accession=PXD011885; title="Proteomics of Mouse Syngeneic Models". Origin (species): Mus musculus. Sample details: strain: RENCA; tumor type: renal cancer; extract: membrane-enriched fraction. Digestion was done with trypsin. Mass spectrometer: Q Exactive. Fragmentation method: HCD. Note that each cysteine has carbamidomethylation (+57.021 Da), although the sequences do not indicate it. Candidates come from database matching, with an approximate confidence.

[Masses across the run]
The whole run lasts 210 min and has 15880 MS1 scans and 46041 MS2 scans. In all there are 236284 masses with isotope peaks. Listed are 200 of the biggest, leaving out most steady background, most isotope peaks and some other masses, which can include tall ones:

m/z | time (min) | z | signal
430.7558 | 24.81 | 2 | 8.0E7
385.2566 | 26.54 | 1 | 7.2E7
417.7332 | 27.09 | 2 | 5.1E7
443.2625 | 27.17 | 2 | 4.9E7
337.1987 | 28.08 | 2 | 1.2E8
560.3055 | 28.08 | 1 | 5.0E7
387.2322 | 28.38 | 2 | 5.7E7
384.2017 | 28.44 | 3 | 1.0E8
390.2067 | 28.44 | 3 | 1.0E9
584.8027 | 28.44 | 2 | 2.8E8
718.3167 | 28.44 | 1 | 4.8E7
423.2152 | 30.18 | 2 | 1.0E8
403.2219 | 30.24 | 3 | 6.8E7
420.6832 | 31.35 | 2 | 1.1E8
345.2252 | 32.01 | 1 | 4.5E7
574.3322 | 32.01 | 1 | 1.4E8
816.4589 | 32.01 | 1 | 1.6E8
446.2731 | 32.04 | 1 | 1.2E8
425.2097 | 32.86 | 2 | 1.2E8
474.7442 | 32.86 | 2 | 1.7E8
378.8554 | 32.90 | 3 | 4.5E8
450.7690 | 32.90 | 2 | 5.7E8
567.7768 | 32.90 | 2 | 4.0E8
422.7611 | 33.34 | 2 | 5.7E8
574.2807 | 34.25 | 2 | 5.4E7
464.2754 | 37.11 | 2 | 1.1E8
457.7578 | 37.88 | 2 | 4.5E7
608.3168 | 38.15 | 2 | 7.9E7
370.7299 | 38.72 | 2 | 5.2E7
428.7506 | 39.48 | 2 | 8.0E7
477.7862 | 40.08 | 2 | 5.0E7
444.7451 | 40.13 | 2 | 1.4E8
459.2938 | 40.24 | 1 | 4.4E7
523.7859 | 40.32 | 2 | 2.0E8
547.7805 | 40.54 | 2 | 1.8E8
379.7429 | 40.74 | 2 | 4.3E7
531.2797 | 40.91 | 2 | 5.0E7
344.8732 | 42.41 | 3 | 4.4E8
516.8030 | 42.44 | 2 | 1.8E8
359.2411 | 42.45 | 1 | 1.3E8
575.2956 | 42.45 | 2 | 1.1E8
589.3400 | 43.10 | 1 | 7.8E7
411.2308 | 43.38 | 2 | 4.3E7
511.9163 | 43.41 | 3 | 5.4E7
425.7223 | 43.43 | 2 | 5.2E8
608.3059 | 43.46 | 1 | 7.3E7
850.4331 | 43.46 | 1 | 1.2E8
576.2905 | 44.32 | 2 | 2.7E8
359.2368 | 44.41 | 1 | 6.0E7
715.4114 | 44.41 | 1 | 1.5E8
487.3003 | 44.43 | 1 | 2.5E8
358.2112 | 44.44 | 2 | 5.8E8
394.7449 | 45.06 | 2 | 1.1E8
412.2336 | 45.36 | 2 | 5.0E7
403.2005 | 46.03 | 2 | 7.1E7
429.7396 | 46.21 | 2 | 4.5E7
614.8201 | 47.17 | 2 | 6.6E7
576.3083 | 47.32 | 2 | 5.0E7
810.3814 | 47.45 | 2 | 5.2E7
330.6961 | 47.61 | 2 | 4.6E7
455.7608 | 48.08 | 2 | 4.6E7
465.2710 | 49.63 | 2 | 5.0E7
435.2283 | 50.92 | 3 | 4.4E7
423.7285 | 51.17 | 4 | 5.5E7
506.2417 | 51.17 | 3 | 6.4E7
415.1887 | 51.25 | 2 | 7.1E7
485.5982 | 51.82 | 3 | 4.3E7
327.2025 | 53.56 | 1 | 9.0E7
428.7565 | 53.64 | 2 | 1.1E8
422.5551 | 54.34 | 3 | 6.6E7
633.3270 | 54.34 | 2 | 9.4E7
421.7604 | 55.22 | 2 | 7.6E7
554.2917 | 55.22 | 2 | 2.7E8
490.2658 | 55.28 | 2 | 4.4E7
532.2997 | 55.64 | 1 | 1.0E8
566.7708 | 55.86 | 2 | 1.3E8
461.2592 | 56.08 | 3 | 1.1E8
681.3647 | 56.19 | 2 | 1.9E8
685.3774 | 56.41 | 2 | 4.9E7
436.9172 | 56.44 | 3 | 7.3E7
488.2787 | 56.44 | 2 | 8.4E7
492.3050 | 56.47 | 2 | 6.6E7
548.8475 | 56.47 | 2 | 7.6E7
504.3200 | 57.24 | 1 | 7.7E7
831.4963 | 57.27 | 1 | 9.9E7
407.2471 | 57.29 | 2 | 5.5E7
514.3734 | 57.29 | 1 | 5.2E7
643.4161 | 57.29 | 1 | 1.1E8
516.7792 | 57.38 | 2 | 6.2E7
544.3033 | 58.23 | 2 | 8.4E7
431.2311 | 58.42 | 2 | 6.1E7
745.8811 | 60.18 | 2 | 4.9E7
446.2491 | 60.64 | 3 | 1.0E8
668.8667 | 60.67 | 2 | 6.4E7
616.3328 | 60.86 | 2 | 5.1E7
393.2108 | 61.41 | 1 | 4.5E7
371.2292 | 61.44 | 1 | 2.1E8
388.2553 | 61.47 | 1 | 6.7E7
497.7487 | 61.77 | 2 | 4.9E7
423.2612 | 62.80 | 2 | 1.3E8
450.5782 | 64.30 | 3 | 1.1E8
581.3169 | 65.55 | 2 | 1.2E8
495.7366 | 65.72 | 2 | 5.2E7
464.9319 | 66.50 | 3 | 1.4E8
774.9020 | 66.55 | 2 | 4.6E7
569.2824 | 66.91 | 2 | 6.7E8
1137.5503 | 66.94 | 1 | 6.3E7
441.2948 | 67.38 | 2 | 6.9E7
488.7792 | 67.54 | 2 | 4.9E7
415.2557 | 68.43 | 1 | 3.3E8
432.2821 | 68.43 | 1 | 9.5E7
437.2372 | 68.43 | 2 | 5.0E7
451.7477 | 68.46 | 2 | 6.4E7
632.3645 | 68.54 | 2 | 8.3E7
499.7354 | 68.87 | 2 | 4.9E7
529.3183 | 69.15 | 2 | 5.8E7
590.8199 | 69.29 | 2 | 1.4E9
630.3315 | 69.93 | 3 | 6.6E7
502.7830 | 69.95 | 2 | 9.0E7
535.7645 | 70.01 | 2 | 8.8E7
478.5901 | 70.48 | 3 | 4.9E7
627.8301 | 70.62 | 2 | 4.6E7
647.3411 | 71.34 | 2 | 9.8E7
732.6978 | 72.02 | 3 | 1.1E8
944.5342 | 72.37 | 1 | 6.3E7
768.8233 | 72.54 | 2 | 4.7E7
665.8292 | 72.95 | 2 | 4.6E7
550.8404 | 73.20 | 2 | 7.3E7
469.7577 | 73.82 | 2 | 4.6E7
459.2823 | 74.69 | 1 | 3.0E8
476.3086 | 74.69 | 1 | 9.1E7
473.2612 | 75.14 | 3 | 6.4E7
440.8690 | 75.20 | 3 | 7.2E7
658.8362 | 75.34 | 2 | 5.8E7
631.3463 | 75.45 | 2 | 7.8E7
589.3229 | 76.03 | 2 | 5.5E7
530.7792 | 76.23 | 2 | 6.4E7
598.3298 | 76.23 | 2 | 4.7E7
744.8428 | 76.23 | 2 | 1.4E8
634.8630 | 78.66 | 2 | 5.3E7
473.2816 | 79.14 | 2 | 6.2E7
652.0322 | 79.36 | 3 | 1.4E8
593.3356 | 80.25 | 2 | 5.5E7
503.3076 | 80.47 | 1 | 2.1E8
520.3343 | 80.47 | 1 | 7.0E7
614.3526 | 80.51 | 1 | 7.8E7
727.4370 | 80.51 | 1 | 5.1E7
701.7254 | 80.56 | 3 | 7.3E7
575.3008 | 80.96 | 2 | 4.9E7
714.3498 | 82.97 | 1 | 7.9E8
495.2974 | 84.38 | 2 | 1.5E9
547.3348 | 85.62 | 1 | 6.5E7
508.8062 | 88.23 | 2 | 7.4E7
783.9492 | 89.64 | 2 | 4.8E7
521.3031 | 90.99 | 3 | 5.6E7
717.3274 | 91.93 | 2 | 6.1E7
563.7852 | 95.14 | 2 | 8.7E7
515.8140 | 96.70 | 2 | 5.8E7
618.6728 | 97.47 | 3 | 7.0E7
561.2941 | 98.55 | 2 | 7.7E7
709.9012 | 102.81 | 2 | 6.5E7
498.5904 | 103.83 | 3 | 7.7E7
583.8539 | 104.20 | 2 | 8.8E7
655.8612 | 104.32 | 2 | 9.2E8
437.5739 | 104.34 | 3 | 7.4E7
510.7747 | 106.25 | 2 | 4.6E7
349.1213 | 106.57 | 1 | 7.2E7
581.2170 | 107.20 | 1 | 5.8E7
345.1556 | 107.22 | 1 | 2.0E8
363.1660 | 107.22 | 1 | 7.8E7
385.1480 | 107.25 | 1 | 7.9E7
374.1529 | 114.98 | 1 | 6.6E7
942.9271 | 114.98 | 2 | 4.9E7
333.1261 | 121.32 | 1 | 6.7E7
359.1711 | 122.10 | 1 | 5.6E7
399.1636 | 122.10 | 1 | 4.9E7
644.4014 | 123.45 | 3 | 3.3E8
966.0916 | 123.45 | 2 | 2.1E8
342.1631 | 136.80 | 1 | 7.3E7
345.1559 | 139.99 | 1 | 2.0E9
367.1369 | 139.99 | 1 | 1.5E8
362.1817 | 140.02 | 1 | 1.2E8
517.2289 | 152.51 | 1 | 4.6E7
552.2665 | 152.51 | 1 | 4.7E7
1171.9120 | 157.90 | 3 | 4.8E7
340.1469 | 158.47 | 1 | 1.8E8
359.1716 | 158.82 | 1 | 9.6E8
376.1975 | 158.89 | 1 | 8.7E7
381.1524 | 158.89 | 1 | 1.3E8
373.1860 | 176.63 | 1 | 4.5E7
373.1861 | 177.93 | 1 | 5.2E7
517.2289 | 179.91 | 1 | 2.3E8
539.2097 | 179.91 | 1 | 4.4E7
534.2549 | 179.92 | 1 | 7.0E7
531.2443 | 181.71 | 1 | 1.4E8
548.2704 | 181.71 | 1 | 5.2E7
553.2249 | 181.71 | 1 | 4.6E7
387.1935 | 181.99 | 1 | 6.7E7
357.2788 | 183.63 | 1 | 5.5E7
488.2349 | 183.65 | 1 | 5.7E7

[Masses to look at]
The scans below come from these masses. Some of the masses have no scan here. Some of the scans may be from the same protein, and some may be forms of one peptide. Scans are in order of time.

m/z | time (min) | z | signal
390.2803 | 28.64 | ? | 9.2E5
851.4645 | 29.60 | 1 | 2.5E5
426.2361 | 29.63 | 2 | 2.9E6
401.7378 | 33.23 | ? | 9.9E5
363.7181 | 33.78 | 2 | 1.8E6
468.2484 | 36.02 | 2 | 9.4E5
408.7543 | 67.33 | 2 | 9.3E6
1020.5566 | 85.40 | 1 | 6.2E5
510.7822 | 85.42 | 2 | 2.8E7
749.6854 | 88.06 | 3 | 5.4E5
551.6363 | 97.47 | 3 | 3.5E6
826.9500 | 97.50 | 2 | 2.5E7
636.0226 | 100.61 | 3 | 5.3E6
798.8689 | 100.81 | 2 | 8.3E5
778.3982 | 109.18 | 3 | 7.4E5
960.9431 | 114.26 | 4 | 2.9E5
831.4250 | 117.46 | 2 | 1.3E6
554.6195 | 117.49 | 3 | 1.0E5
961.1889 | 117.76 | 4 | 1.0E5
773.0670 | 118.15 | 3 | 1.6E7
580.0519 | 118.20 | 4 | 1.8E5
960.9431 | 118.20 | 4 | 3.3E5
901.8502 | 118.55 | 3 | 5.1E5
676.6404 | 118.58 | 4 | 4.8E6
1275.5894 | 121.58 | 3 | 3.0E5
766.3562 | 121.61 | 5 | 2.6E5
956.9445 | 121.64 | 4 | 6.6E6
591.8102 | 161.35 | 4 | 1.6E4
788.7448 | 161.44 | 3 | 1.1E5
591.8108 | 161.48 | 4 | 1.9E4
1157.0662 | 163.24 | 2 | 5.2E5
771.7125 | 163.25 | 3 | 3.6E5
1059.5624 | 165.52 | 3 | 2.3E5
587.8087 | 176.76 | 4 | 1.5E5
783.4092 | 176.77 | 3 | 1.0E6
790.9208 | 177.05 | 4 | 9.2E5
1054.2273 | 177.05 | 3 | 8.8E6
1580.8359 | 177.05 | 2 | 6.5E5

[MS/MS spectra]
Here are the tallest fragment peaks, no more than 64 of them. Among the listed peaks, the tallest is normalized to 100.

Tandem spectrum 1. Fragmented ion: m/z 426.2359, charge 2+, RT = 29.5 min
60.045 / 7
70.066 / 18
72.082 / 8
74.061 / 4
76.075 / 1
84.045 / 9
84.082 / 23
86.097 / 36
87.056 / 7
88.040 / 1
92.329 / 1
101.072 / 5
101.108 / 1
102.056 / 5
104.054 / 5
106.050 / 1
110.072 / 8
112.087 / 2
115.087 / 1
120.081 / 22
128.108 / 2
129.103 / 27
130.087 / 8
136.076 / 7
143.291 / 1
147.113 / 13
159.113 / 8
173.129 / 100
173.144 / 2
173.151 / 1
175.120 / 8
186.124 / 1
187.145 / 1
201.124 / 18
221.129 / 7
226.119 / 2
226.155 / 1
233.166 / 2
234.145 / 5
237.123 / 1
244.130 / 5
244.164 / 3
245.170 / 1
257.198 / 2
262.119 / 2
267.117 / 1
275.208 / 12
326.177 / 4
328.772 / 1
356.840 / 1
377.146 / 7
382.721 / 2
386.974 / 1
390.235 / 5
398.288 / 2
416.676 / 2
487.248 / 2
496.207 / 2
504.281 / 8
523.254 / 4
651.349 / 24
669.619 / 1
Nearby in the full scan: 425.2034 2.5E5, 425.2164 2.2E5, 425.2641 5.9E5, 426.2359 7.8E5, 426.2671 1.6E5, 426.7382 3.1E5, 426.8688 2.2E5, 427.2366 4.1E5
Peptide candidates: {"SLFNDKK": "99%"}
Protein: UDP-glucuronosyltransferase 1A7 (Ugt1a7, Q6ZQM8) (or a close relative)
Fragment ions: 147.113 [y1]; 275.208 [y2]; 390.235 [y3]; 504.281 [y4]; 651.349 [y5]; 326.177 [y5++]; 382.721 [y6++]; 201.124 [b2]; 129.103 [y1-H2O]; 130.087 [y1-NH3]; 257.198 [y2-H2O]; 487.248 [y4-NH3]; 244.130 [y4-NH3++]; 60.045 [a1]; 173.129 [a2]; 262.119 [int. FN]; 377.146 [int. FND]; 84.082 [immonium K-NH3]; 86.097 [immonium L/I]; 87.056 [immonium N]; 88.040 [immonium D]; 101.108 [immonium K]; 120.081 [immonium F]

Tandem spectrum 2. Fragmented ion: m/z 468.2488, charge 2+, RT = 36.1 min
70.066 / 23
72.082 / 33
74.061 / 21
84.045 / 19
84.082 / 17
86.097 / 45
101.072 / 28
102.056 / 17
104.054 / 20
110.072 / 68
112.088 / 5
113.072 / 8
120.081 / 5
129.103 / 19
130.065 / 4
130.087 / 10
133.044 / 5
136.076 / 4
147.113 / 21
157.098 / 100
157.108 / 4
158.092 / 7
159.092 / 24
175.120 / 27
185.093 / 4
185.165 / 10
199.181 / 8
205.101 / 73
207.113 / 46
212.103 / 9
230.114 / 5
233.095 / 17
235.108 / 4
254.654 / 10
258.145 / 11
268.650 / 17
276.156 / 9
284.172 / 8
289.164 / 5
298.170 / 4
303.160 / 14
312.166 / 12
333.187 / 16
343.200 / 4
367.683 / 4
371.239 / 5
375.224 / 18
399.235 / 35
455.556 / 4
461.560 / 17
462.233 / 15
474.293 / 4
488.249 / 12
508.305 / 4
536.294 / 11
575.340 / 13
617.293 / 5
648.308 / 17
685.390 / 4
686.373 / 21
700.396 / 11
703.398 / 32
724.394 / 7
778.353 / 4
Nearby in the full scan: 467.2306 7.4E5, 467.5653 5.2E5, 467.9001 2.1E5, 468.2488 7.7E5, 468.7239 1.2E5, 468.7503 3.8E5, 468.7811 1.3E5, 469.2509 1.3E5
Peptide candidates: {"TMQTVVEK": "99%"}
Protein: UDP-glucuronosyltransferase 1A7 (Ugt1a7, Q6ZQM8)
Fragment ions: 147.113 [y1]; 276.156 [y2]; 375.224 [y3]; 474.293 [y4]; 575.340 [y5]; 703.398 [y6]; 233.095 [b2]; 129.103 [y1-H2O]; 130.087 [y1-NH3]; 258.145 [y2-H2O]; 685.390 [y6-H2O]; 686.373 [y6-NH3]; 343.200 [y6-H2O++]; 74.061 [a1]; 205.101 [a2]; 72.082 [immonium V]; 84.045 [immonium E-H2O]; 84.082 [immonium K-NH3]; 101.072 [immonium Q]; 102.056 [immonium E]; 104.054 [immonium M]

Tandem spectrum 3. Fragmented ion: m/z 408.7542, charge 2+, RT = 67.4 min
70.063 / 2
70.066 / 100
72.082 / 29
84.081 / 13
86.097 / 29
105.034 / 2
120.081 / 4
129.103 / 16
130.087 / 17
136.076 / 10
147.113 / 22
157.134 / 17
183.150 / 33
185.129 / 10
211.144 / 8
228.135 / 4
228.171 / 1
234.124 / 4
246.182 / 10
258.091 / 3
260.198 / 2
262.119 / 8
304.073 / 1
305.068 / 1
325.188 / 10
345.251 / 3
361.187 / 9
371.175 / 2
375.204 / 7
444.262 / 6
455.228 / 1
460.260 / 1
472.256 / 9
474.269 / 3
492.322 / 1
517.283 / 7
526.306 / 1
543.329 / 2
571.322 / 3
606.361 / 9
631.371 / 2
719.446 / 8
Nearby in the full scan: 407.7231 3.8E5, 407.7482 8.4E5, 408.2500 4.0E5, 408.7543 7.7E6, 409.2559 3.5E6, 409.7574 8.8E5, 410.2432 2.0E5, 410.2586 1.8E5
Peptide candidates: {"PLNFVVK": "99%"}
Protein: UDP-glucuronosyltransferase 1A7 (Ugt1a7, Q6ZQM8)
Fragment ions: 147.113 [y1]; 246.182 [y2]; 345.251 [y3]; 492.322 [y4]; 606.361 [y5]; 719.446 [y6]; 211.144 [b2]; 325.188 [b3]; 472.256 [b4]; 571.322 [b5]; 129.103 [y1-H2O]; 130.087 [y1-NH3]; 228.171 [y2-H2O]; 455.228 [b4-NH3]; 183.150 [a2]; 444.262 [a4]; 543.329 [a5]; 228.135 [int. LN]; 234.124 [int. NF-CO]; 262.119 [int. NF]; 361.187 [int. NFV]; 375.204 [int. LNF]; 460.260 [int. NFVV]; 474.269 [int. LNFV]; 70.066 [immonium P]; 72.082 [immonium V]; 84.081 [immonium K-NH3]; 86.097 [immonium L/I]; 120.081 [immonium F]

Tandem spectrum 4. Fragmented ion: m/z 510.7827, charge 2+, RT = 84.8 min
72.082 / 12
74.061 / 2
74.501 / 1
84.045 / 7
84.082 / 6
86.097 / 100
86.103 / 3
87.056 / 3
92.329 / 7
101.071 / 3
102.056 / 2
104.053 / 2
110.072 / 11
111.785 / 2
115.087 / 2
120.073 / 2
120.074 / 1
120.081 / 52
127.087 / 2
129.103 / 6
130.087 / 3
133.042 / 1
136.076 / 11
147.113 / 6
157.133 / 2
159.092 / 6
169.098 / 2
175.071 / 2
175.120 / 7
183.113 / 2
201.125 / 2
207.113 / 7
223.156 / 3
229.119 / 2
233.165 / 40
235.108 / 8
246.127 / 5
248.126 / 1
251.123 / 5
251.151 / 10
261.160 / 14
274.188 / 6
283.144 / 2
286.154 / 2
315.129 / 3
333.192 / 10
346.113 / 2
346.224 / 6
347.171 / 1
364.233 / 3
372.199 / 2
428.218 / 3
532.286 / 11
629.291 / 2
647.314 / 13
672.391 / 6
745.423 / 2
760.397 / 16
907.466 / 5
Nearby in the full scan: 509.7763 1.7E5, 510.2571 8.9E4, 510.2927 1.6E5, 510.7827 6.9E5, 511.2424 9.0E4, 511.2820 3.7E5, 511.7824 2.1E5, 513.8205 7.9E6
Peptide candidates: {"IFIDAQWK": "99%"}
Protein: UDP-glucuronosyltransferase 1A7 (Ugt1a7, Q6ZQM8)
Fragment ions: 147.113 [y1]; 333.192 [y2]; 532.286 [y4]; 647.314 [y5]; 760.397 [y6]; 907.466 [y7]; 261.160 [b2]; 129.103 [y1-H2O]; 130.087 [y1-NH3]; 233.165 [a2]; 201.125 [int. ID-CO]; 229.119 [int. ID]; 315.129 [int. DAQ]; 84.045 [immonium Q-NH3]; 84.082 [immonium K-NH3]; 86.097 [immonium L/I]; 101.071 [immonium Q]; 120.081 [immonium F]; 159.092 [immonium W]

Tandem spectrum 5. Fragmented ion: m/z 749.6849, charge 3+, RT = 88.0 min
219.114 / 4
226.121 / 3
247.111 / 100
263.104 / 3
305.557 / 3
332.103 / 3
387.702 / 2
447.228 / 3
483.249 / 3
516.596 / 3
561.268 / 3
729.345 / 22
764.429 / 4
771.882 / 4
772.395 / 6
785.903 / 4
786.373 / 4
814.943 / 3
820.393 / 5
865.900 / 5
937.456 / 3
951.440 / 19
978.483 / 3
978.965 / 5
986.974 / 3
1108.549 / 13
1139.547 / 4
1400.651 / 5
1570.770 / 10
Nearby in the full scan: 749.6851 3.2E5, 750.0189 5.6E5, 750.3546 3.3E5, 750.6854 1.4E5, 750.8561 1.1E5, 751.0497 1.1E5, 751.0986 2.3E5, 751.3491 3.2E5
Peptide candidates: {"AFITHSGSHGIYEGICNGVPM": "90%"}
Protein: UDP-glucuronosyltransferase 1A7 (Ugt1a7, Q6ZQM8) (or a close relative)
Fragment ions: 247.111 [y2]; 219.114 [b2]; 1108.549 [b11]; 1400.651 [b13]; 729.345 [b14++]; 1570.770 [b15]; 865.900 [b16++]; 951.440 [b18++]; 332.103 [int. CNG]

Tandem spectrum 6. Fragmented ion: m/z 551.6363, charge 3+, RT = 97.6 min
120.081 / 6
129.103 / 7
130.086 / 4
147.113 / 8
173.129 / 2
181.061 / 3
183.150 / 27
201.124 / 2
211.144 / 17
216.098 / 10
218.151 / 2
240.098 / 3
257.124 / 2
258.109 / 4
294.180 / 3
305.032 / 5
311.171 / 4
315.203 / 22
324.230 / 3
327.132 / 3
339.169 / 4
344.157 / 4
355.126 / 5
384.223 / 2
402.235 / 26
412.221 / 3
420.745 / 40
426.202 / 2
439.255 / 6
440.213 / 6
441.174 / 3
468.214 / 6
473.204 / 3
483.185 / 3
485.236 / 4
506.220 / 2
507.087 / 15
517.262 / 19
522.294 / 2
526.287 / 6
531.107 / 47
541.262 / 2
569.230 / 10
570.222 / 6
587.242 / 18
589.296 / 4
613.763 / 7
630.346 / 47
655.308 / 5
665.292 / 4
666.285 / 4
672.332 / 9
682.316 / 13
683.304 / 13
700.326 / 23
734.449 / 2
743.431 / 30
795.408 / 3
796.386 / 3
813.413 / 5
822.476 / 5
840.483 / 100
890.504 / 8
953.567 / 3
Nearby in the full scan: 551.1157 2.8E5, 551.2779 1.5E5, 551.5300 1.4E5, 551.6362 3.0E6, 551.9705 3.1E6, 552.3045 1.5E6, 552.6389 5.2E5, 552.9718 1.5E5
Peptide candidates: {"SQQEGGILPLLDSPAK": "99%"}
Protein: UDP-glucuronosyltransferase 1A7 (Ugt1a7, Q6ZQM8)
Fragment ions: 147.113 [y1]; 218.151 [y2]; 315.203 [y3]; 402.235 [y4]; 517.262 [y5]; 630.346 [y6]; 743.431 [y7]; 840.483 [y8]; 420.745 [y8++]; 953.567 [y9]; 216.098 [b2]; 344.157 [b3]; 473.204 [b4]; 587.242 [b6]; 700.326 [b7]; 813.413 [b8]; 129.103 [y1-H2O]; 130.086 [y1-NH3]; 201.124 [y2-NH3]; 384.223 [y4-H2O]; 822.476 [y8-H2O]; 327.132 [b3-NH3]; 569.230 [b6-H2O]; 682.316 [b7-H2O]; 683.304 [b7-NH3]; 795.408 [b8-H2O]; 796.386 [b8-NH3]; 672.332 [a7]; 183.150 [int. LP-CO]; 211.144 [int. LP]; 240.098 [int. QE-H2O]; 257.124 [int. QQ]; 258.109 [int. QE]; 324.230 [int. ILP]; 439.255 [int. PLLD]; 526.287 [int. PLLDS]

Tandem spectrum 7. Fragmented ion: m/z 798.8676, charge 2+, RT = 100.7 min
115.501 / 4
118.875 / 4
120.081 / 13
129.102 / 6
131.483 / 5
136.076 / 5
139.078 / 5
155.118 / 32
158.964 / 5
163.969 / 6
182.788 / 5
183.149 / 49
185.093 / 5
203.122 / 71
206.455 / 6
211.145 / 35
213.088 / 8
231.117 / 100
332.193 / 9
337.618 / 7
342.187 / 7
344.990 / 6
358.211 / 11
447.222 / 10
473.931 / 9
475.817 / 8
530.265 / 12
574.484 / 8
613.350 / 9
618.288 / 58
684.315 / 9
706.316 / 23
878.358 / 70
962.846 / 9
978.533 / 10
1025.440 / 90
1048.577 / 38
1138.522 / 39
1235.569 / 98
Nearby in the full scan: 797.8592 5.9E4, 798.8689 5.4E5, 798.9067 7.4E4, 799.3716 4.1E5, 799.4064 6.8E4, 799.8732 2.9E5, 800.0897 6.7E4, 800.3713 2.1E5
Peptide candidates: {"VMMPLFGDQMDNAK": "99%"}
Protein: UDP-glucuronosyltransferase 1A7 (Ugt1a7, Q6ZQM8) (or a close relative)
Fragment ions: 332.193 [y3]; 447.222 [y4]; 706.316 [y6]; 878.358 [y8]; 1025.440 [y9]; 1138.522 [y10]; 1235.569 [y11]; 618.288 [y11++]; 231.117 [b2]; 129.102 [y1-H2O]; 203.122 [a2]; 183.149 [int. PL-CO]; 211.145 [int. PL]; 342.187 [int. MPL]; 358.211 [int. PLF]; 530.265 [int. PLFGD]; 120.081 [immonium F]

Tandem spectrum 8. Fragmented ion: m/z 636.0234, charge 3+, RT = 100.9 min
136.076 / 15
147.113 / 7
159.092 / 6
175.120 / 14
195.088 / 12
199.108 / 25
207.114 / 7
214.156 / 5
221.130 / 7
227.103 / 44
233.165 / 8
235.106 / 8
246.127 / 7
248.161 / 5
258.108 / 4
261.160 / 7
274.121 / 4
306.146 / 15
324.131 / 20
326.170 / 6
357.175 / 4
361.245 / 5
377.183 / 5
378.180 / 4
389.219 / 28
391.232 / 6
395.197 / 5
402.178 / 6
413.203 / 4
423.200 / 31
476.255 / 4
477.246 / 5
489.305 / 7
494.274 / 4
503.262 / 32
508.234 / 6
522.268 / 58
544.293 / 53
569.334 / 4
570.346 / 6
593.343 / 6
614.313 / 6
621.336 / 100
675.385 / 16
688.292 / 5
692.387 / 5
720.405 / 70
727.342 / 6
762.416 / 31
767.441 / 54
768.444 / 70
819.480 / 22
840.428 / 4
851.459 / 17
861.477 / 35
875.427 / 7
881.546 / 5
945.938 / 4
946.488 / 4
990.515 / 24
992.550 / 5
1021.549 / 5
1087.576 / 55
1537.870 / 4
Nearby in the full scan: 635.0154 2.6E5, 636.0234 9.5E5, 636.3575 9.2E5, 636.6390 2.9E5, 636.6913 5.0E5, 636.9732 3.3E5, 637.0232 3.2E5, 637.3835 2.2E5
Peptide candidates: {"GHEVVVVVPEVSWQLTK": "99%"}
Protein: UDP-glucuronosyltransferase 1A7 (Ugt1a7, Q6ZQM8)
Fragment ions: 147.113 [y1]; 248.161 [y2]; 361.245 [y3]; 489.305 [y4]; 675.385 [y5]; 762.416 [y6]; 861.477 [y7]; 1087.576 [y9]; 544.293 [y9++]; 195.088 [b2]; 324.131 [b3]; 423.200 [b4]; 522.268 [b5]; 621.336 [b6]; 720.405 [b7]; 819.480 [b8]; 494.274 [a5]; 593.343 [a6]; 199.108 [int. PE-CO]; 227.103 [int. PE]; 274.121 [int. SW]; 326.170 [int. VPE]; 402.178 [int. SWQ]; 413.203 [int. PEVS]; 727.342 [int. PEVSWQ]; 159.092 [immonium W]

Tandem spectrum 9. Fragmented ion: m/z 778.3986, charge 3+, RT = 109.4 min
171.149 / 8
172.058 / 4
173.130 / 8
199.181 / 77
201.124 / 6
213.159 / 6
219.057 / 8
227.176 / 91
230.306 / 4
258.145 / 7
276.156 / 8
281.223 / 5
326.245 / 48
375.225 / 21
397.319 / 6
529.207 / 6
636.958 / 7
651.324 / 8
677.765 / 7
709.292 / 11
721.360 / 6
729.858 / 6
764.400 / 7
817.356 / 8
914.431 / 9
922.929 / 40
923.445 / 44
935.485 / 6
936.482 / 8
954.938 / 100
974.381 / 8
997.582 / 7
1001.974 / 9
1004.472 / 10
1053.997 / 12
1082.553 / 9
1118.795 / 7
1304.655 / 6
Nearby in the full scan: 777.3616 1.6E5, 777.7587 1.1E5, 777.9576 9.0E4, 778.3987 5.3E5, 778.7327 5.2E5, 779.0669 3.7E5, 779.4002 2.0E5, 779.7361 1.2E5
Peptide candidates: {"LLVVPM[Oxidation]DGSHWFTMQTVVEK": "85%", "LLVVPMDGSHWFTM[Oxidation]QTVVEK": "5%"}
Protein: UDP-glucuronosyltransferase 1A7 (Ugt1a7, Q6ZQM8)
Fragment ions (first sequence): 276.156 [y2]; 375.225 [y3]; 935.485 [y8]; 1082.553 [y9]; 954.938 [y16++]; 1004.472 [y17++]; 1053.997 [y18++]; 227.176 [b2]; 326.245 [b3]; 258.145 [y2-H2O]; 199.181 [a2]; 173.130 [int. TV-CO]; 201.124 [int. TV]; 213.159 [int. LV]

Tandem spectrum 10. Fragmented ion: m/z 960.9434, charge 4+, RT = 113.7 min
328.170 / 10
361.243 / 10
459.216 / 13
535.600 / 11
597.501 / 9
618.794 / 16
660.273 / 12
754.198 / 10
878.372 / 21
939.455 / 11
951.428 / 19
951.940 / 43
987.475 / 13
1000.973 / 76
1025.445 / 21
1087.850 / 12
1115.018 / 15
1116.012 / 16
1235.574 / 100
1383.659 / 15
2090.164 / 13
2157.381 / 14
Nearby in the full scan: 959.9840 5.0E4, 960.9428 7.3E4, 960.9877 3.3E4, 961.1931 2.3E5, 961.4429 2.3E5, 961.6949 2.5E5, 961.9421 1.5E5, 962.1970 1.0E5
Peptide candidates: {"AFITHSGSHGIYEGICNGVPMVMM[Oxidation]PLFGDQMDNAK": "30%", "AFITHSGSHGIYEGICNGVPMVM[Oxidation]MPLFGDQMDNAK": "25%"}
Protein: UDP-glucuronosyltransferase 1A7 (Ugt1a7, Q6ZQM8) (or a close relative), if the peptide is right
Fragment ions (first sequence): 878.372 [y8]; 1025.445 [y9]; 1235.574 [y11]; 951.428 [b18++]; 1000.973 [b19++]; 1115.018 [b21++]; 939.455 [b26+++]; 328.170 [int. VPM]

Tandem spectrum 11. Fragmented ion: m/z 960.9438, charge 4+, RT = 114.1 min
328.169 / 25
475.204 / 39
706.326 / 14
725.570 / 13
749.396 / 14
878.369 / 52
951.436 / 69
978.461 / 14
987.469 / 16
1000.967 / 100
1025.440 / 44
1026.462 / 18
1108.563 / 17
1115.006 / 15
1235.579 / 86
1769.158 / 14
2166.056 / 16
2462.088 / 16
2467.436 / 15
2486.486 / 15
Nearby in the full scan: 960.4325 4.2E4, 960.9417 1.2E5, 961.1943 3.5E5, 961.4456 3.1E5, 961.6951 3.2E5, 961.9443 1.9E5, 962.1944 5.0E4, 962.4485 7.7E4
Peptide candidates: {"AFITHSGSHGIYEGICNGVPMVMM[Oxidation]PLFGDQMDNAK": "30%", "AFITHSGSHGIYEGICNGVPMVM[Oxidation]MPLFGDQMDNAK": "25%", "AFITHSGSHGIYEGICNGVPM[Oxidation]VMMPLFGDQMDNAK": "5%"}
Protein: UDP-glucuronosyltransferase 1A7 (Ugt1a7, Q6ZQM8) (or a close relative), if the peptide is right
Fragment ions (first sequence): 706.326 [y6]; 878.369 [y8]; 1025.440 [y9]; 1235.579 [y11]; 1108.563 [b11]; 951.436 [b18++]; 1000.967 [b19++]; 1115.006 [b21++]; 328.169 [int. VPM]; 475.204 [int. VMM[Oxidation]P]

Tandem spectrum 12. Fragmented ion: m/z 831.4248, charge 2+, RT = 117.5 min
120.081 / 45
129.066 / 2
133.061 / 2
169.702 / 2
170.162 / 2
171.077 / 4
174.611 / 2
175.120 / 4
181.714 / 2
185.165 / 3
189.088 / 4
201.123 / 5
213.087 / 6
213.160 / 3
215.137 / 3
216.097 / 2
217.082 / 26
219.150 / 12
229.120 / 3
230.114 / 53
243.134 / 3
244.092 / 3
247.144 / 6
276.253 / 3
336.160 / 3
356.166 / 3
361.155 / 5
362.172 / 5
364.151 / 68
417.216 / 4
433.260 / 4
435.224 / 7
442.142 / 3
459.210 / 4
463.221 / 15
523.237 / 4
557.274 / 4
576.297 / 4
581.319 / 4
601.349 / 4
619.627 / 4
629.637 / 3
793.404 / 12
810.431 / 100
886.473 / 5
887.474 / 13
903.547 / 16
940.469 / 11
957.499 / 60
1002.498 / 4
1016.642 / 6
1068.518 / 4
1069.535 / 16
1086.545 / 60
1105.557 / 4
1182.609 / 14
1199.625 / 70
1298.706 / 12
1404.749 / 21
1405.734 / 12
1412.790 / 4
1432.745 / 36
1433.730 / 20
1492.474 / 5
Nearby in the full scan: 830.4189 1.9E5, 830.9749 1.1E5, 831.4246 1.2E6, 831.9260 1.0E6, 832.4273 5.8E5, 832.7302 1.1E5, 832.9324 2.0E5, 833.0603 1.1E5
Peptide candidates: {"TDFVLEFPRPVMPN": "99%"}
Protein: UDP-glucuronosyltransferase 1A7 (Ugt1a7, Q6ZQM8) (or a close relative)
Fragment ions: 133.061 [y1]; 230.114 [y2]; 361.155 [y3]; 557.274 [y5]; 810.431 [y7]; 957.499 [y8]; 1086.545 [y9]; 1199.625 [y10]; 1298.706 [y11]; 217.082 [b2]; 364.151 [b3]; 463.221 [b4]; 1432.745 [b12]; 213.087 [y2-NH3]; 793.404 [y7-NH3]; 940.469 [y8-NH3]; 1182.609 [y10-NH3]; 189.088 [a2]; 336.160 [a3]; 435.224 [a4]; 185.165 [int. VL-CO]; 213.160 [int. VL]; 219.150 [int. FV-CO]; 243.134 [int. LE]; 247.144 [int. FV]; 362.172 [int. DFV]; 120.081 [immonium F]

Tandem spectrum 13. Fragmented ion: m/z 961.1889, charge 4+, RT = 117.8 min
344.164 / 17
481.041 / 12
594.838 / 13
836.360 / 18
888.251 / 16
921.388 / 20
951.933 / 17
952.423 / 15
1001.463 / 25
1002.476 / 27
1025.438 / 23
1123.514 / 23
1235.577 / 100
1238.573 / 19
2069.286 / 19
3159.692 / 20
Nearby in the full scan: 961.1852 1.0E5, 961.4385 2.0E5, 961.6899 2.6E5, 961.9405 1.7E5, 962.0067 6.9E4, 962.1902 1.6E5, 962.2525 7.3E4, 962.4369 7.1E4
Peptide candidates: {"AFITHSGSHGIYEGICN[Deamidated]GVPM[Oxidation]VMMPLFGDQMDNAK": "35%", "AFITHSGSHGIYEGICN[Deamidated]GVPMVM[Oxidation]MPLFGDQMDNAK": "5%"}
Protein: UDP-glucuronosyltransferase 1A7 (Ugt1a7, Q6ZQM8) (or a close relative), if the peptide is right
Fragment ions (first sequence): 1025.438 [y9]; 1235.577 [y11]; 951.933 [b18++]; 1001.463 [b19++]; 1123.514 [b21++]; 1238.573 [b23++]; 344.164 [int. VPM[Oxidation]]

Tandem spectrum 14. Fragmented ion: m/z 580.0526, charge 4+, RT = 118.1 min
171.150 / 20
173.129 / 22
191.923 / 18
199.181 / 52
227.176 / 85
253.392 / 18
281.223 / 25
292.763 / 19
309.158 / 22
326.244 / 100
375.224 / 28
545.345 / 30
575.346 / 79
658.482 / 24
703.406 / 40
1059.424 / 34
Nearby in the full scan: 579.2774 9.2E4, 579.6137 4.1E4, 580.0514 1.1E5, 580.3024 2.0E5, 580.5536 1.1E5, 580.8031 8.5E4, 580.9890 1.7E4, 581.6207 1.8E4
Relative to scan 9, this peptide measures about 15.99 Da lighter. The peaks in common include that scan's b2, b3 and y3.
Peptide candidates: {"LLVVPMDGSHWFTMQTVVEK": "90%"}
Protein: UDP-glucuronosyltransferase 1A7 (Ugt1a7, Q6ZQM8)
Fragment ions: 375.224 [y3]; 575.346 [y5]; 703.406 [y6]; 227.176 [b2]; 326.244 [b3]; 199.181 [a2]

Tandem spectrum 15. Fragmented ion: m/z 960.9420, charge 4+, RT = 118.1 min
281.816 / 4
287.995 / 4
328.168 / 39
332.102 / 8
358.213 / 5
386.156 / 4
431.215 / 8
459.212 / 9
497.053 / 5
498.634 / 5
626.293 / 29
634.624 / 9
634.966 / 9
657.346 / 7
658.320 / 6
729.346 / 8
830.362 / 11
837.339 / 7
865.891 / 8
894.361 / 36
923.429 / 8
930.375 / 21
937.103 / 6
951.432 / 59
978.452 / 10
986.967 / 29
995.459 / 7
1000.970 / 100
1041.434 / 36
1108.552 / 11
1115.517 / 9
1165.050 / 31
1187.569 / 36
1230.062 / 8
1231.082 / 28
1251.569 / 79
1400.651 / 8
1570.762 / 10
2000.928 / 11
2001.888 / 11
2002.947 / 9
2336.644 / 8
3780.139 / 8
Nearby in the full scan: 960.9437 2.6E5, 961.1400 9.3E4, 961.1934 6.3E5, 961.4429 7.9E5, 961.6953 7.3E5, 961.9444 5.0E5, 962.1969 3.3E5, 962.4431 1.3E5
Against scan 5, this peptide measures about 1593.71 Da heavier. Shared peaks include scan 5's b11, b13, b14++, b15, b16++ and b18++.
Peptide candidates: {"AFITHSGSHGIYEGICNGVPMVMMPLFGDQM[Oxidation]DNAK": "90%"}
Protein: UDP-glucuronosyltransferase 1A7 (Ugt1a7, Q6ZQM8) (or a close relative)
Fragment ions: 837.339 [y7]; 894.361 [y8]; 1041.434 [y9]; 1251.569 [y11]; 626.293 [y11++]; 657.346 [b6]; 995.459 [b10]; 1108.552 [b11]; 1400.651 [b13]; 729.346 [b14++]; 1570.762 [b15]; 865.891 [b16++]; 951.432 [b18++]; 634.624 [b18+++]; 2000.928 [b19]; 1000.970 [b19++]; 1230.062 [b23++]; 830.362 [y8-CH4SO]; 1187.569 [y11-CH4SO]; 328.168 [int. VPM]; 332.102 [int. CNG]; 358.213 [int. PLF]; 459.212 [int. PMVM]; 658.320 [int. PLFGDQ]

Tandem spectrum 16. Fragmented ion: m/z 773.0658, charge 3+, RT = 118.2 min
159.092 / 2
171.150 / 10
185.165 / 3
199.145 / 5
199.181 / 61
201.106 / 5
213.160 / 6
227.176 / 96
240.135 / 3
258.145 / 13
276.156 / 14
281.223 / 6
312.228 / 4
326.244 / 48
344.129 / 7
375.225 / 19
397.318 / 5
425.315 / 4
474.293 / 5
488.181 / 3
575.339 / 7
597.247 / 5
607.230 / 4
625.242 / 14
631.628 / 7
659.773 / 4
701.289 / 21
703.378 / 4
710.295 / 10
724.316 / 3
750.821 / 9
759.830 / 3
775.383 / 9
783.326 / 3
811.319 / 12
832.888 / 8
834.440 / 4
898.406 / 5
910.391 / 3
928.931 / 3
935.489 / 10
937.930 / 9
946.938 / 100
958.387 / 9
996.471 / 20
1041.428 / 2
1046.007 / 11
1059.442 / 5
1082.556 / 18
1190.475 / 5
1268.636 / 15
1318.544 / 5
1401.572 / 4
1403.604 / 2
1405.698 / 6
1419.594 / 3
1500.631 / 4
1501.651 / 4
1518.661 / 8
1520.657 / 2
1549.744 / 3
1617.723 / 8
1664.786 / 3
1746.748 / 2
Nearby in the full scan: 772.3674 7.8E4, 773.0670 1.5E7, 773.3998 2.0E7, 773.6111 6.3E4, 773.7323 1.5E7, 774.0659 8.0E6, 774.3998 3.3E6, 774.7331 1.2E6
Same neutral mass as scan 14, at another charge and at about the same time. The peaks in common include scan 14's b2, b3, y3 and y5.
Peptide candidates: {"LLVVPMDGSHWFTMQTVVEK": "99%"}
Protein: UDP-glucuronosyltransferase 1A7 (Ugt1a7, Q6ZQM8)
Fragment ions: 276.156 [y2]; 375.225 [y3]; 474.293 [y4]; 575.339 [y5]; 834.440 [y7]; 935.489 [y8]; 1082.556 [y9]; 1268.636 [y10]; 1405.698 [y11]; 1549.744 [y13]; 775.383 [y13++]; 1664.786 [y14]; 832.888 [y14++]; 898.406 [y15++]; 946.938 [y16++]; 996.471 [y17++]; 1046.007 [y18++]; 227.176 [b2]; 326.244 [b3]; 425.315 [b4]; 258.145 [y2-H2O]; 937.930 [y16-H2O++]; 199.181 [a2]; 397.318 [a4]; 171.150 [int. VV-CO]; 185.165 [int. LV-CO]; 199.145 [int. VV]; 213.160 [int. LV]; 312.228 [int. LVV]; 344.129 [int. PMD]; 488.181 [int. PMDGS]; 625.242 [int. PMDGSH]; 159.092 [immonium W]

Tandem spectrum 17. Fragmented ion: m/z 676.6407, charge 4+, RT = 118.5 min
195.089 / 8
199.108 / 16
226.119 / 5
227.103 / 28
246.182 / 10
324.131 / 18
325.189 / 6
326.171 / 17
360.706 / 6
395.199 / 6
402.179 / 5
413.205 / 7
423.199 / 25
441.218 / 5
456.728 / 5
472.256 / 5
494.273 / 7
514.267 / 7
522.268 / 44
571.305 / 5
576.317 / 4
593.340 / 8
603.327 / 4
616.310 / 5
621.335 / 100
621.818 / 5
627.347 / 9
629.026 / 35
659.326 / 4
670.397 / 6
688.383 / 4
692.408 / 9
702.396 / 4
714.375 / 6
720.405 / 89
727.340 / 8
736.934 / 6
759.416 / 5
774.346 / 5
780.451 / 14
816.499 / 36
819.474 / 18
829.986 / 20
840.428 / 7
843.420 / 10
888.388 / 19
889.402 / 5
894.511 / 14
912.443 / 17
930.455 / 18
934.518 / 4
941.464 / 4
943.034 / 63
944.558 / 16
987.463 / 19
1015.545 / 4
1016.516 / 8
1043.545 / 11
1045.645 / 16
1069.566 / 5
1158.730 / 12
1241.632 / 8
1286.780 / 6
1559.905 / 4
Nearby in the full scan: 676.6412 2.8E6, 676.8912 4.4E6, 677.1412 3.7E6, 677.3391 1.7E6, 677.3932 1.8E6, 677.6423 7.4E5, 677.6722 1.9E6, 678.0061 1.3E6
Against scan 8, the neutral mass is about 797.49 Da heavier. Recurring here: scan 8's b2, b3, b4, b5, b6, b7 and b8. Moved by the same mass, divided by the ion's charge: that scan's y2 to 1045.645 (y9 here), y3 to 1158.730 (y10 here), y4 to 1286.780 (y11 here), y6 to 1559.905 (y13 here), y9++ to 943.034 (y16++ here).
Peptide candidates: {"GHEVVVVVPEVSWQLTKPLNFVVK": "99%"}
Protein: UDP-glucuronosyltransferase 1A7 (Ugt1a7, Q6ZQM8)
Fragment ions: 246.182 [y2]; 816.499 [y7]; 1045.645 [y9]; 1158.730 [y10]; 1286.780 [y11]; 736.934 [y12++]; 1559.905 [y13]; 780.451 [y13++]; 829.986 [y14++]; 894.511 [y15++]; 943.034 [y16++]; 629.026 [y16+++]; 195.089 [b2]; 324.131 [b3]; 423.199 [b4]; 522.268 [b5]; 621.335 [b6]; 720.405 [b7]; 360.706 [b7++]; 819.474 [b8]; 934.518 [y16-NH3++]; 603.327 [b6-H2O]; 702.396 [b7-H2O]; 494.273 [a5]; 593.340 [a6]; 692.408 [a7]; 199.108 [int. PE-CO]; 227.103 [int. PE]; 325.189 [int. PLN]; 326.171 [int. VPE]; 402.179 [int. SWQ]; 413.205 [int. PEVS]; 472.256 [int. PLNF]; 670.397 [int. PLNFVV]; 727.340 [int. PEVSWQ]
Looks chimeric with: RLEDLSESIVNDFAYMK/3 at m/z 677.34, with 441.218 [y3]; 627.347 [b5]; 659.326 [y5]; 714.375 [b6]; 774.346 [y6]; 843.420 [b7]; 888.388 [y7]; 930.455 [b8]; 987.463 [y8]; 1043.545 [b9]

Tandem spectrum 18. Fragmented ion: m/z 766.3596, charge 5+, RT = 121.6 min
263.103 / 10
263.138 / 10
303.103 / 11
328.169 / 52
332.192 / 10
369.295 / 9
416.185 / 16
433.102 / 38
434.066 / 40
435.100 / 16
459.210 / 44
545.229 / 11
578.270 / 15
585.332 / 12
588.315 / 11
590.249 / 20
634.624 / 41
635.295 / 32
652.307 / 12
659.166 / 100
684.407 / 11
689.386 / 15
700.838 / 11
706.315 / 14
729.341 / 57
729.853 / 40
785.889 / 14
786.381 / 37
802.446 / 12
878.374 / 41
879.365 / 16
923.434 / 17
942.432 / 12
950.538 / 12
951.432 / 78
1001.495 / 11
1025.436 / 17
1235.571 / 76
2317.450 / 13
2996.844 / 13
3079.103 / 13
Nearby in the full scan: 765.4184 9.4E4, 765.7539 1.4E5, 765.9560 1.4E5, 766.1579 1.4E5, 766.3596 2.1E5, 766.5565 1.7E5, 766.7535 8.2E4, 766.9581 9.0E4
Peptide candidates: {"AFITHSGSHGIYEGICNGVPMVMMPLFGDQMDNAK via the M+3 peak": "90%"}
Protein: UDP-glucuronosyltransferase 1A7 (Ugt1a7, Q6ZQM8) (or a close relative)
Fragment ions: 578.270 [y5]; 706.315 [y6]; 878.374 [y8]; 1025.436 [y9]; 1235.571 [y11]; 332.192 [b3]; 700.838 [b13++]; 729.341 [b14++]; 785.889 [b15++]; 951.432 [b18++]; 634.624 [b18+++]; 942.432 [b18-H2O++]; 328.169 [int. VPM]; 459.210 [int. PMVM]; 590.249 [int. PMVMM]

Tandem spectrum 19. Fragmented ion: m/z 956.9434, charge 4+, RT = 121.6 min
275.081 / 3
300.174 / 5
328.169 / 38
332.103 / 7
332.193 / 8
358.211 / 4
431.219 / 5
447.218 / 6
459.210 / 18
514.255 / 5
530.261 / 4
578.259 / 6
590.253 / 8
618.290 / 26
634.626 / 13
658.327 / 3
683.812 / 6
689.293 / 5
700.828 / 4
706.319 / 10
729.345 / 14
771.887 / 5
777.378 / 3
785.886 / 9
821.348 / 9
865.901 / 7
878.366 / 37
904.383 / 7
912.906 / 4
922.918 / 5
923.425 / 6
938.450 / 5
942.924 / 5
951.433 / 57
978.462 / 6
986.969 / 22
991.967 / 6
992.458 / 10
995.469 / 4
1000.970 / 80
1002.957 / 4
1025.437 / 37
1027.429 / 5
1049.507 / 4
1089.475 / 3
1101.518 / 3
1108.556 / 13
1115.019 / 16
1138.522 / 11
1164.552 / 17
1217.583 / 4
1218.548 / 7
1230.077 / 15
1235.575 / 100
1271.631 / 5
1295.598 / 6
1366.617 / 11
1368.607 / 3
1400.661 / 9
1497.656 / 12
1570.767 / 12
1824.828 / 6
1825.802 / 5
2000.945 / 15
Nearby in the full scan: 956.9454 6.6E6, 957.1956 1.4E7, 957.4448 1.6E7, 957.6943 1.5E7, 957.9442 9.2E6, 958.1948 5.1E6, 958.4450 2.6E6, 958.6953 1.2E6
Relative to scan 15, the neutral mass is about 15.99 Da lighter. Shared peaks include that scan's b14++, b15, b16++, b18++, b18+++, b19, b19++ and b23++. Shifted by that mass, divided by the ion's charge: that scan's y7 to 821.348, y8 to 878.366, y9 to 1025.437, y11 to 1235.575, y11++ to 618.290.
Peptide candidates: {"AFITHSGSHGIYEGICNGVPMVMMPLFGDQMDNAK": "99%"}
Protein: UDP-glucuronosyltransferase 1A7 (Ugt1a7, Q6ZQM8) (or a close relative)
Fragment ions: 447.218 [y4]; 578.259 [y5]; 706.319 [y6]; 821.348 [y7]; 878.366 [y8]; 1025.437 [y9]; 1138.522 [y10]; 1235.575 [y11]; 618.290 [y11++]; 1366.617 [y12]; 683.812 [y12++]; 1497.656 [y13]; 1824.828 [y16]; 912.906 [y16++]; 938.450 [b9]; 995.469 [b10]; 1108.556 [b11]; 1271.631 [b12]; 1400.661 [b13]; 700.828 [b13++]; 729.345 [b14++]; 1570.767 [b15]; 785.886 [b15++]; 865.901 [b16++]; 922.918 [b17++]; 951.433 [b18++]; 634.626 [b18+++]; 2000.945 [b19]; 1000.970 [b19++]; 1115.019 [b21++]; 1164.552 [b22++]; 1230.077 [b23++]; 1295.598 [b24++]; 689.293 [y6-NH3]; 1218.548 [y11-NH3]; 942.924 [b18-NH3++]; 991.967 [b19-H2O++]; 992.458 [b19-NH3++]; 275.081 [int. CN]; 328.169 [int. VPM]; 332.103 [int. CNG]; 358.211 [int. PLF]; 459.210 [int. PMVM]; 530.261 [int. PLFGD]; 590.253 [int. PMVMM]; 923.425 [b17++ M+1]

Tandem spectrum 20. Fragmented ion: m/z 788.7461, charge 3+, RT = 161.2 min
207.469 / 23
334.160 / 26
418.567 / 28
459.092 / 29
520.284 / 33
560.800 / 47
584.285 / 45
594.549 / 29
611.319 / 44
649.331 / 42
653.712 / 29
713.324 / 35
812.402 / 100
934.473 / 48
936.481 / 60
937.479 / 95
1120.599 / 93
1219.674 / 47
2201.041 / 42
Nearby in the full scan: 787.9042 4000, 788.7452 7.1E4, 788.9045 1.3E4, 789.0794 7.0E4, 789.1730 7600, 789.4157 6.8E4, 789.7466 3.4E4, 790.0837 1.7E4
Peptide candidates: {"DRPIEPLDLAVFWVEYVM[Oxidation]R": "90%"}
Protein: UDP-glucuronosyltransferase 1A7 (Ugt1a7, Q6ZQM8) (or a close relative)
Fragment ions: 584.285 [y4]; 713.324 [y5]; 812.402 [y6]; 611.319 [b5]; 936.481 [b8]; 1120.599 [b10]; 560.800 [b10++]; 1219.674 [b11]; 649.331 [y10-H2O++]

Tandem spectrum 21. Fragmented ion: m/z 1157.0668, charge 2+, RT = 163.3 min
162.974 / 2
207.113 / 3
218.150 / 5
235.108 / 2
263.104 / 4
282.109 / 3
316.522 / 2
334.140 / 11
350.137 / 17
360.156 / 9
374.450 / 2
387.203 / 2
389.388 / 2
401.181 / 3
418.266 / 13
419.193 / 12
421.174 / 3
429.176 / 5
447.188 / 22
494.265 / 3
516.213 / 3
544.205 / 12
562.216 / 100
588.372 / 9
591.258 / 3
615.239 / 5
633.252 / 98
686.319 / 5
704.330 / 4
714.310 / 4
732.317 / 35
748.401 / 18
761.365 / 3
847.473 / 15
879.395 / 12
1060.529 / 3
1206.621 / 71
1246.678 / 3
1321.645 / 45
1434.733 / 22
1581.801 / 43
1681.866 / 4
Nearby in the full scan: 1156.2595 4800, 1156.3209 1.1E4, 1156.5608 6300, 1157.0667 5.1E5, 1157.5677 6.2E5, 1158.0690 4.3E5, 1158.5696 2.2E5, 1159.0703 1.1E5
Peptide candidates: {"[Gln->pyro-Glu]-QTSFDAVFLDPFDVCGLTVAK": "99%"}
Protein: UDP-glucuronosyltransferase 1A7 (Ugt1a7, Q6ZQM8)
Fragment ions: 218.150 [y2]; 418.266 [y4]; 588.372 [y6]; 748.401 [y7]; 847.473 [y8]; 1206.621 [y11]; 1321.645 [y12]; 1434.733 [y13]; 1581.801 [y14]; 447.188 [b4]; 562.216 [b5]; 633.252 [b6]; 732.317 [b7]; 879.395 [b8]; 282.109 [b3-H2O]; 429.176 [b4-H2O]; 544.205 [b5-H2O]; 615.239 [b6-H2O]; 714.310 [b7-H2O]; 419.193 [a4]; 704.330 [a7]; 207.113 [int. SF-CO]; 235.108 [int. SF]; 263.104 [int. FD]; 334.140 [int. FDA]; 350.137 [int. SFD]; 360.156 [int. DPF]; 421.174 [int. SFDA]

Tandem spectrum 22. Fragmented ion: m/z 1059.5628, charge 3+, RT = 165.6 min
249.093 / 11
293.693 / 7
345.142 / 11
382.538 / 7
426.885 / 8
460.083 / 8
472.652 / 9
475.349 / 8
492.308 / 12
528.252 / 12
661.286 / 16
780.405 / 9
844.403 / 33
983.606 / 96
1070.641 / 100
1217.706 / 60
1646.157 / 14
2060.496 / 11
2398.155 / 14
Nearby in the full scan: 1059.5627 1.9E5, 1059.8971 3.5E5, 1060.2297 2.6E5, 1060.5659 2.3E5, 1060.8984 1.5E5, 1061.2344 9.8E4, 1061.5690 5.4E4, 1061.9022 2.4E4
Peptide candidates: {"SAADIASEVLQTPVTM[Oxidation]TDLFSPVSIWLLR": "60%"}
Protein: UDP-glucuronosyltransferase 1A7 (Ugt1a7, Q6ZQM8), if the peptide is right
Fragment ions: 983.606 [y8]; 492.308 [y8++]; 1070.641 [y9]; 1217.706 [y10]; 345.142 [b4]; 844.403 [b9]; 249.093 [int. TM[Oxidation]]; 661.286 [int. PVTM[Oxidation]TD]

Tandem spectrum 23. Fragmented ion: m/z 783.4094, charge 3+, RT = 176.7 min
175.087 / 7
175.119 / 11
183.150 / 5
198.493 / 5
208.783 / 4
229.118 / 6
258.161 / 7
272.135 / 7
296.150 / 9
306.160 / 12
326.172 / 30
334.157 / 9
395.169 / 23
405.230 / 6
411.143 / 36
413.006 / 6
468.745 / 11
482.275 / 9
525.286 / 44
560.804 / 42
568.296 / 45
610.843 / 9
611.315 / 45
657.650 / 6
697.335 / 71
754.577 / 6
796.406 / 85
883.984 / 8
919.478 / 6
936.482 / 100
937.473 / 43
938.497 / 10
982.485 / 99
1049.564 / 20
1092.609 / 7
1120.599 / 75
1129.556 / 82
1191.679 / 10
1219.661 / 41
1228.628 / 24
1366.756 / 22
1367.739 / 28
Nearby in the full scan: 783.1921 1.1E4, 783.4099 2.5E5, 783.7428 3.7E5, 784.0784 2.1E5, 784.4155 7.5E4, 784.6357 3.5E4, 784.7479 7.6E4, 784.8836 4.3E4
Compared with scan 20, the neutral mass is about 16.01 Da lighter. Shared peaks include that scan's b5, b8, b10, b10++ and b11. Moved by the same mass: scan 20's y6 to 796.406.
Peptide candidates: {"DRPIEPLDLAVFWVEYVMR": "99%"}
Protein: UDP-glucuronosyltransferase 1A7 (Ugt1a7, Q6ZQM8) (or a close relative)
Fragment ions: 175.119 [y1]; 306.160 [y2]; 405.230 [y3]; 568.296 [y4]; 697.335 [y5]; 796.406 [y6]; 982.485 [y7]; 1129.556 [y8]; 1228.628 [y9]; 272.135 [b2]; 482.275 [b4]; 611.315 [b5]; 936.482 [b8]; 468.745 [b8++]; 1049.564 [b9]; 525.286 [b9++]; 1120.599 [b10]; 560.804 [b10++]; 1219.661 [b11]; 1366.756 [b12]; 1092.609 [a10]; 1191.679 [a11]; 229.118 [int. LD]; 326.172 [int. PLD]; 334.157 [int. FW]

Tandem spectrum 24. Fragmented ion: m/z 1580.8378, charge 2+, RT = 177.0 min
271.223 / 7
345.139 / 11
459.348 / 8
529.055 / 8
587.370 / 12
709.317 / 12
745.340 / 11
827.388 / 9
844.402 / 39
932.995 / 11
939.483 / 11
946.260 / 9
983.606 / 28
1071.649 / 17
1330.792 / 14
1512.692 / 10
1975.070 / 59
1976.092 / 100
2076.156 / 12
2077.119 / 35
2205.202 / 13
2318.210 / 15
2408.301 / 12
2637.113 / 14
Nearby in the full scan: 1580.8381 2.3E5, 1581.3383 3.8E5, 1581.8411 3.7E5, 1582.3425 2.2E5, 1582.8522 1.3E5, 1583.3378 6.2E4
Peptide candidates: {"SAADIASEVLQTPVTMTDLFSPVSIWLLR": "90%"}
Protein: UDP-glucuronosyltransferase 1A7 (Ugt1a7, Q6ZQM8)
Fragment ions: 587.370 [y4]; 983.606 [y8]; 1330.792 [y11]; 1975.070 [y17]; 2076.156 [y18]; 345.139 [b4]; 745.340 [b8]; 844.402 [b9]; 939.483 [b10-H2O]

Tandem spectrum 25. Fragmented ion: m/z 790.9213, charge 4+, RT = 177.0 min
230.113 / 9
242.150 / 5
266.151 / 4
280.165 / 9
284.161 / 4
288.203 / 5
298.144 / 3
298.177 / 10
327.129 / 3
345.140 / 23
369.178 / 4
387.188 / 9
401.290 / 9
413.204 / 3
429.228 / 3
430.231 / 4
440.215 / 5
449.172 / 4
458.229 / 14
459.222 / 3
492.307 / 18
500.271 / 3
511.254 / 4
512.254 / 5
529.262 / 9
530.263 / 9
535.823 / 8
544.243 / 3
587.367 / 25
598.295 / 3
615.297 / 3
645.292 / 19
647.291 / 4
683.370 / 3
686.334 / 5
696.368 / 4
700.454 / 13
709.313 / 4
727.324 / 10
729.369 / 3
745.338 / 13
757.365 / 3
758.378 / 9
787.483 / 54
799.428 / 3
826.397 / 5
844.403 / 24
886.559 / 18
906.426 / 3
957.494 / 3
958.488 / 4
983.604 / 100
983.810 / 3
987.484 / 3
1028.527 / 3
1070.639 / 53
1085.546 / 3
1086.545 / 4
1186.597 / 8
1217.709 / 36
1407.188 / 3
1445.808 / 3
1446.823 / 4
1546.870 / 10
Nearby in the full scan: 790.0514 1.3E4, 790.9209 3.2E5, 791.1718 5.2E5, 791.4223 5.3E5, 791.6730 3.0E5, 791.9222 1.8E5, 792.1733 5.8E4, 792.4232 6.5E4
The same neutral mass as scan 24, at another charge and at about the same time. The peaks in common include that scan's b4, b8, b9, y4 and y8.
Peptide candidates: {"SAADIASEVLQTPVTMTDLFSPVSIWLLR": "99%"}
Protein: UDP-glucuronosyltransferase 1A7 (Ugt1a7, Q6ZQM8)
Fragment ions: 288.203 [y2]; 401.290 [y3]; 587.367 [y4]; 700.454 [y5]; 787.483 [y6]; 886.559 [y7]; 983.604 [y8]; 492.307 [y8++]; 1070.639 [y9]; 535.823 [y9++]; 1217.709 [y10]; 1445.808 [y12]; 1546.870 [y13]; 230.113 [b3]; 345.140 [b4]; 458.229 [b5]; 529.262 [b6]; 745.338 [b8]; 844.403 [b9]; 957.494 [b10]; 1085.546 [b11]; 1186.597 [b12]; 327.129 [b4-H2O]; 440.215 [b5-H2O]; 511.254 [b6-H2O]; 727.324 [b8-H2O]; 826.397 [b9-H2O]; 430.231 [a5]; 242.150 [int. LQ]; 266.151 [int. SPV-H2O]; 280.165 [int. TPV-H2O]; 284.161 [int. SPV]; 298.177 [int. TPV]; 387.188 [int. DIAS]; 449.172 [int. TMTD]; 530.263 [int. PVTMT]; 645.292 [int. PVTMTD]; 1086.545 [b11 M+1]; 1446.823 [y12 M+1]

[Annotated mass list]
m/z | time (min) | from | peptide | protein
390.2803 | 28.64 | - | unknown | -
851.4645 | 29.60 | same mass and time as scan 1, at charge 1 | SLFNDKK | Ugt1a7 (or a close relative)
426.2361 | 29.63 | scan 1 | SLFNDKK | Ugt1a7 (or a close relative)
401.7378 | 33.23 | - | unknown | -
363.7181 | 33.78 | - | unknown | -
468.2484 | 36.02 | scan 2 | TMQTVVEK | Ugt1a7
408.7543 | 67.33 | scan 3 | PLNFVVK | Ugt1a7
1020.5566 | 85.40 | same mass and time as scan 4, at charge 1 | IFIDAQWK | Ugt1a7
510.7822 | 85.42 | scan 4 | IFIDAQWK | Ugt1a7
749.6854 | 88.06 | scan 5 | AFITHSGSHGIYEGICNGVPM | Ugt1a7 (or a close relative)
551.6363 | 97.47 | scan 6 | SQQEGGILPLLDSPAK | Ugt1a7
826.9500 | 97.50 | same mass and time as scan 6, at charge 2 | SQQEGGILPLLDSPAK | Ugt1a7
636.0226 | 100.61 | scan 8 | GHEVVVVVPEVSWQLTK | Ugt1a7
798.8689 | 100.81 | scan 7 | VMMPLFGDQMDNAK | Ugt1a7 (or a close relative)
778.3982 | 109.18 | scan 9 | LLVVPM[Oxidation]DGSHWFTMQTVVEK (site uncertain) | Ugt1a7
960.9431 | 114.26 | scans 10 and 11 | AFITHSGSHGIYEGICNGVPMVMM[Oxidation]PLFGDQMDNAK (only a guess) | Ugt1a7 (or a close relative), if the peptide is right
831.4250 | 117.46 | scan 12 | TDFVLEFPRPVMPN | Ugt1a7 (or a close relative)
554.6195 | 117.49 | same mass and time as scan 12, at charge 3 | TDFVLEFPRPVMPN | Ugt1a7 (or a close relative)
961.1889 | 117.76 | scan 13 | AFITHSGSHGIYEGICN[Deamidated]GVPM[Oxidation]VMMPLFGDQMDNAK (only a guess) | Ugt1a7 (or a close relative), if the peptide is right
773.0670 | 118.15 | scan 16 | LLVVPMDGSHWFTMQTVVEK | Ugt1a7
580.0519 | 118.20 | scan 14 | LLVVPMDGSHWFTMQTVVEK | Ugt1a7
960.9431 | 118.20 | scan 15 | AFITHSGSHGIYEGICNGVPMVMMPLFGDQM[Oxidation]DNAK | Ugt1a7 (or a close relative)
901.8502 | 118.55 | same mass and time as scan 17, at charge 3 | GHEVVVVVPEVSWQLTKPLNFVVK | Ugt1a7
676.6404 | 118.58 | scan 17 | GHEVVVVVPEVSWQLTKPLNFVVK | Ugt1a7
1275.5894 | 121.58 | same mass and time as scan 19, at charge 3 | AFITHSGSHGIYEGICNGVPMVMMPLFGDQMDNAK | Ugt1a7 (or a close relative)
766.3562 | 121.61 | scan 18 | AFITHSGSHGIYEGICNGVPMVMMPLFGDQMDNAK via the M+3 peak | Ugt1a7 (or a close relative)
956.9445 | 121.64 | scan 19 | AFITHSGSHGIYEGICNGVPMVMMPLFGDQMDNAK | Ugt1a7 (or a close relative)
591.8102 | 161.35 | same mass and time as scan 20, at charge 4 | DRPIEPLDLAVFWVEYVM[Oxidation]R | Ugt1a7 (or a close relative)
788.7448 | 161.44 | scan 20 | DRPIEPLDLAVFWVEYVM[Oxidation]R | Ugt1a7 (or a close relative)
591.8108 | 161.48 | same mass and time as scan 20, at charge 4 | DRPIEPLDLAVFWVEYVM[Oxidation]R | Ugt1a7 (or a close relative)
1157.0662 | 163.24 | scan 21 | [Gln->pyro-Glu]-QTSFDAVFLDPFDVCGLTVAK | Ugt1a7
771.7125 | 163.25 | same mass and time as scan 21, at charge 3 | [Gln->pyro-Glu]-QTSFDAVFLDPFDVCGLTVAK | Ugt1a7
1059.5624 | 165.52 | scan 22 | SAADIASEVLQTPVTM[Oxidation]TDLFSPVSIWLLR (uncertain) | Ugt1a7, if the peptide is right
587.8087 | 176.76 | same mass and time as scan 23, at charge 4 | DRPIEPLDLAVFWVEYVMR | Ugt1a7 (or a close relative)
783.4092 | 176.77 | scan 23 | DRPIEPLDLAVFWVEYVMR | Ugt1a7 (or a close relative)
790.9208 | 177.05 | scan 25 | SAADIASEVLQTPVTMTDLFSPVSIWLLR | Ugt1a7
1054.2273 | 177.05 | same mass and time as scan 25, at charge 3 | SAADIASEVLQTPVTMTDLFSPVSIWLLR | Ugt1a7
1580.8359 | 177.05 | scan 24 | SAADIASEVLQTPVTMTDLFSPVSIWLLR | Ugt1a7

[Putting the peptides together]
- Scans 1, 2, 3, 4, 5, 6, 7, 8, 9, 12, 14, 15, 16, 17, 18, 19, 20, 21, 23, 24 and 25: 15 peptides of UDP-glucuronosyltransferase 1A7 (Ugt1a7, Q6ZQM8). These scans cover residues 28-47, 52-75, 92-115, 127-133, 140-160, 227-269, 366-400 and 447-465 of its 531 residues. 6 of the peptides could also come from a close relative. Scans 10, 11, 13 and 22 may belong here too.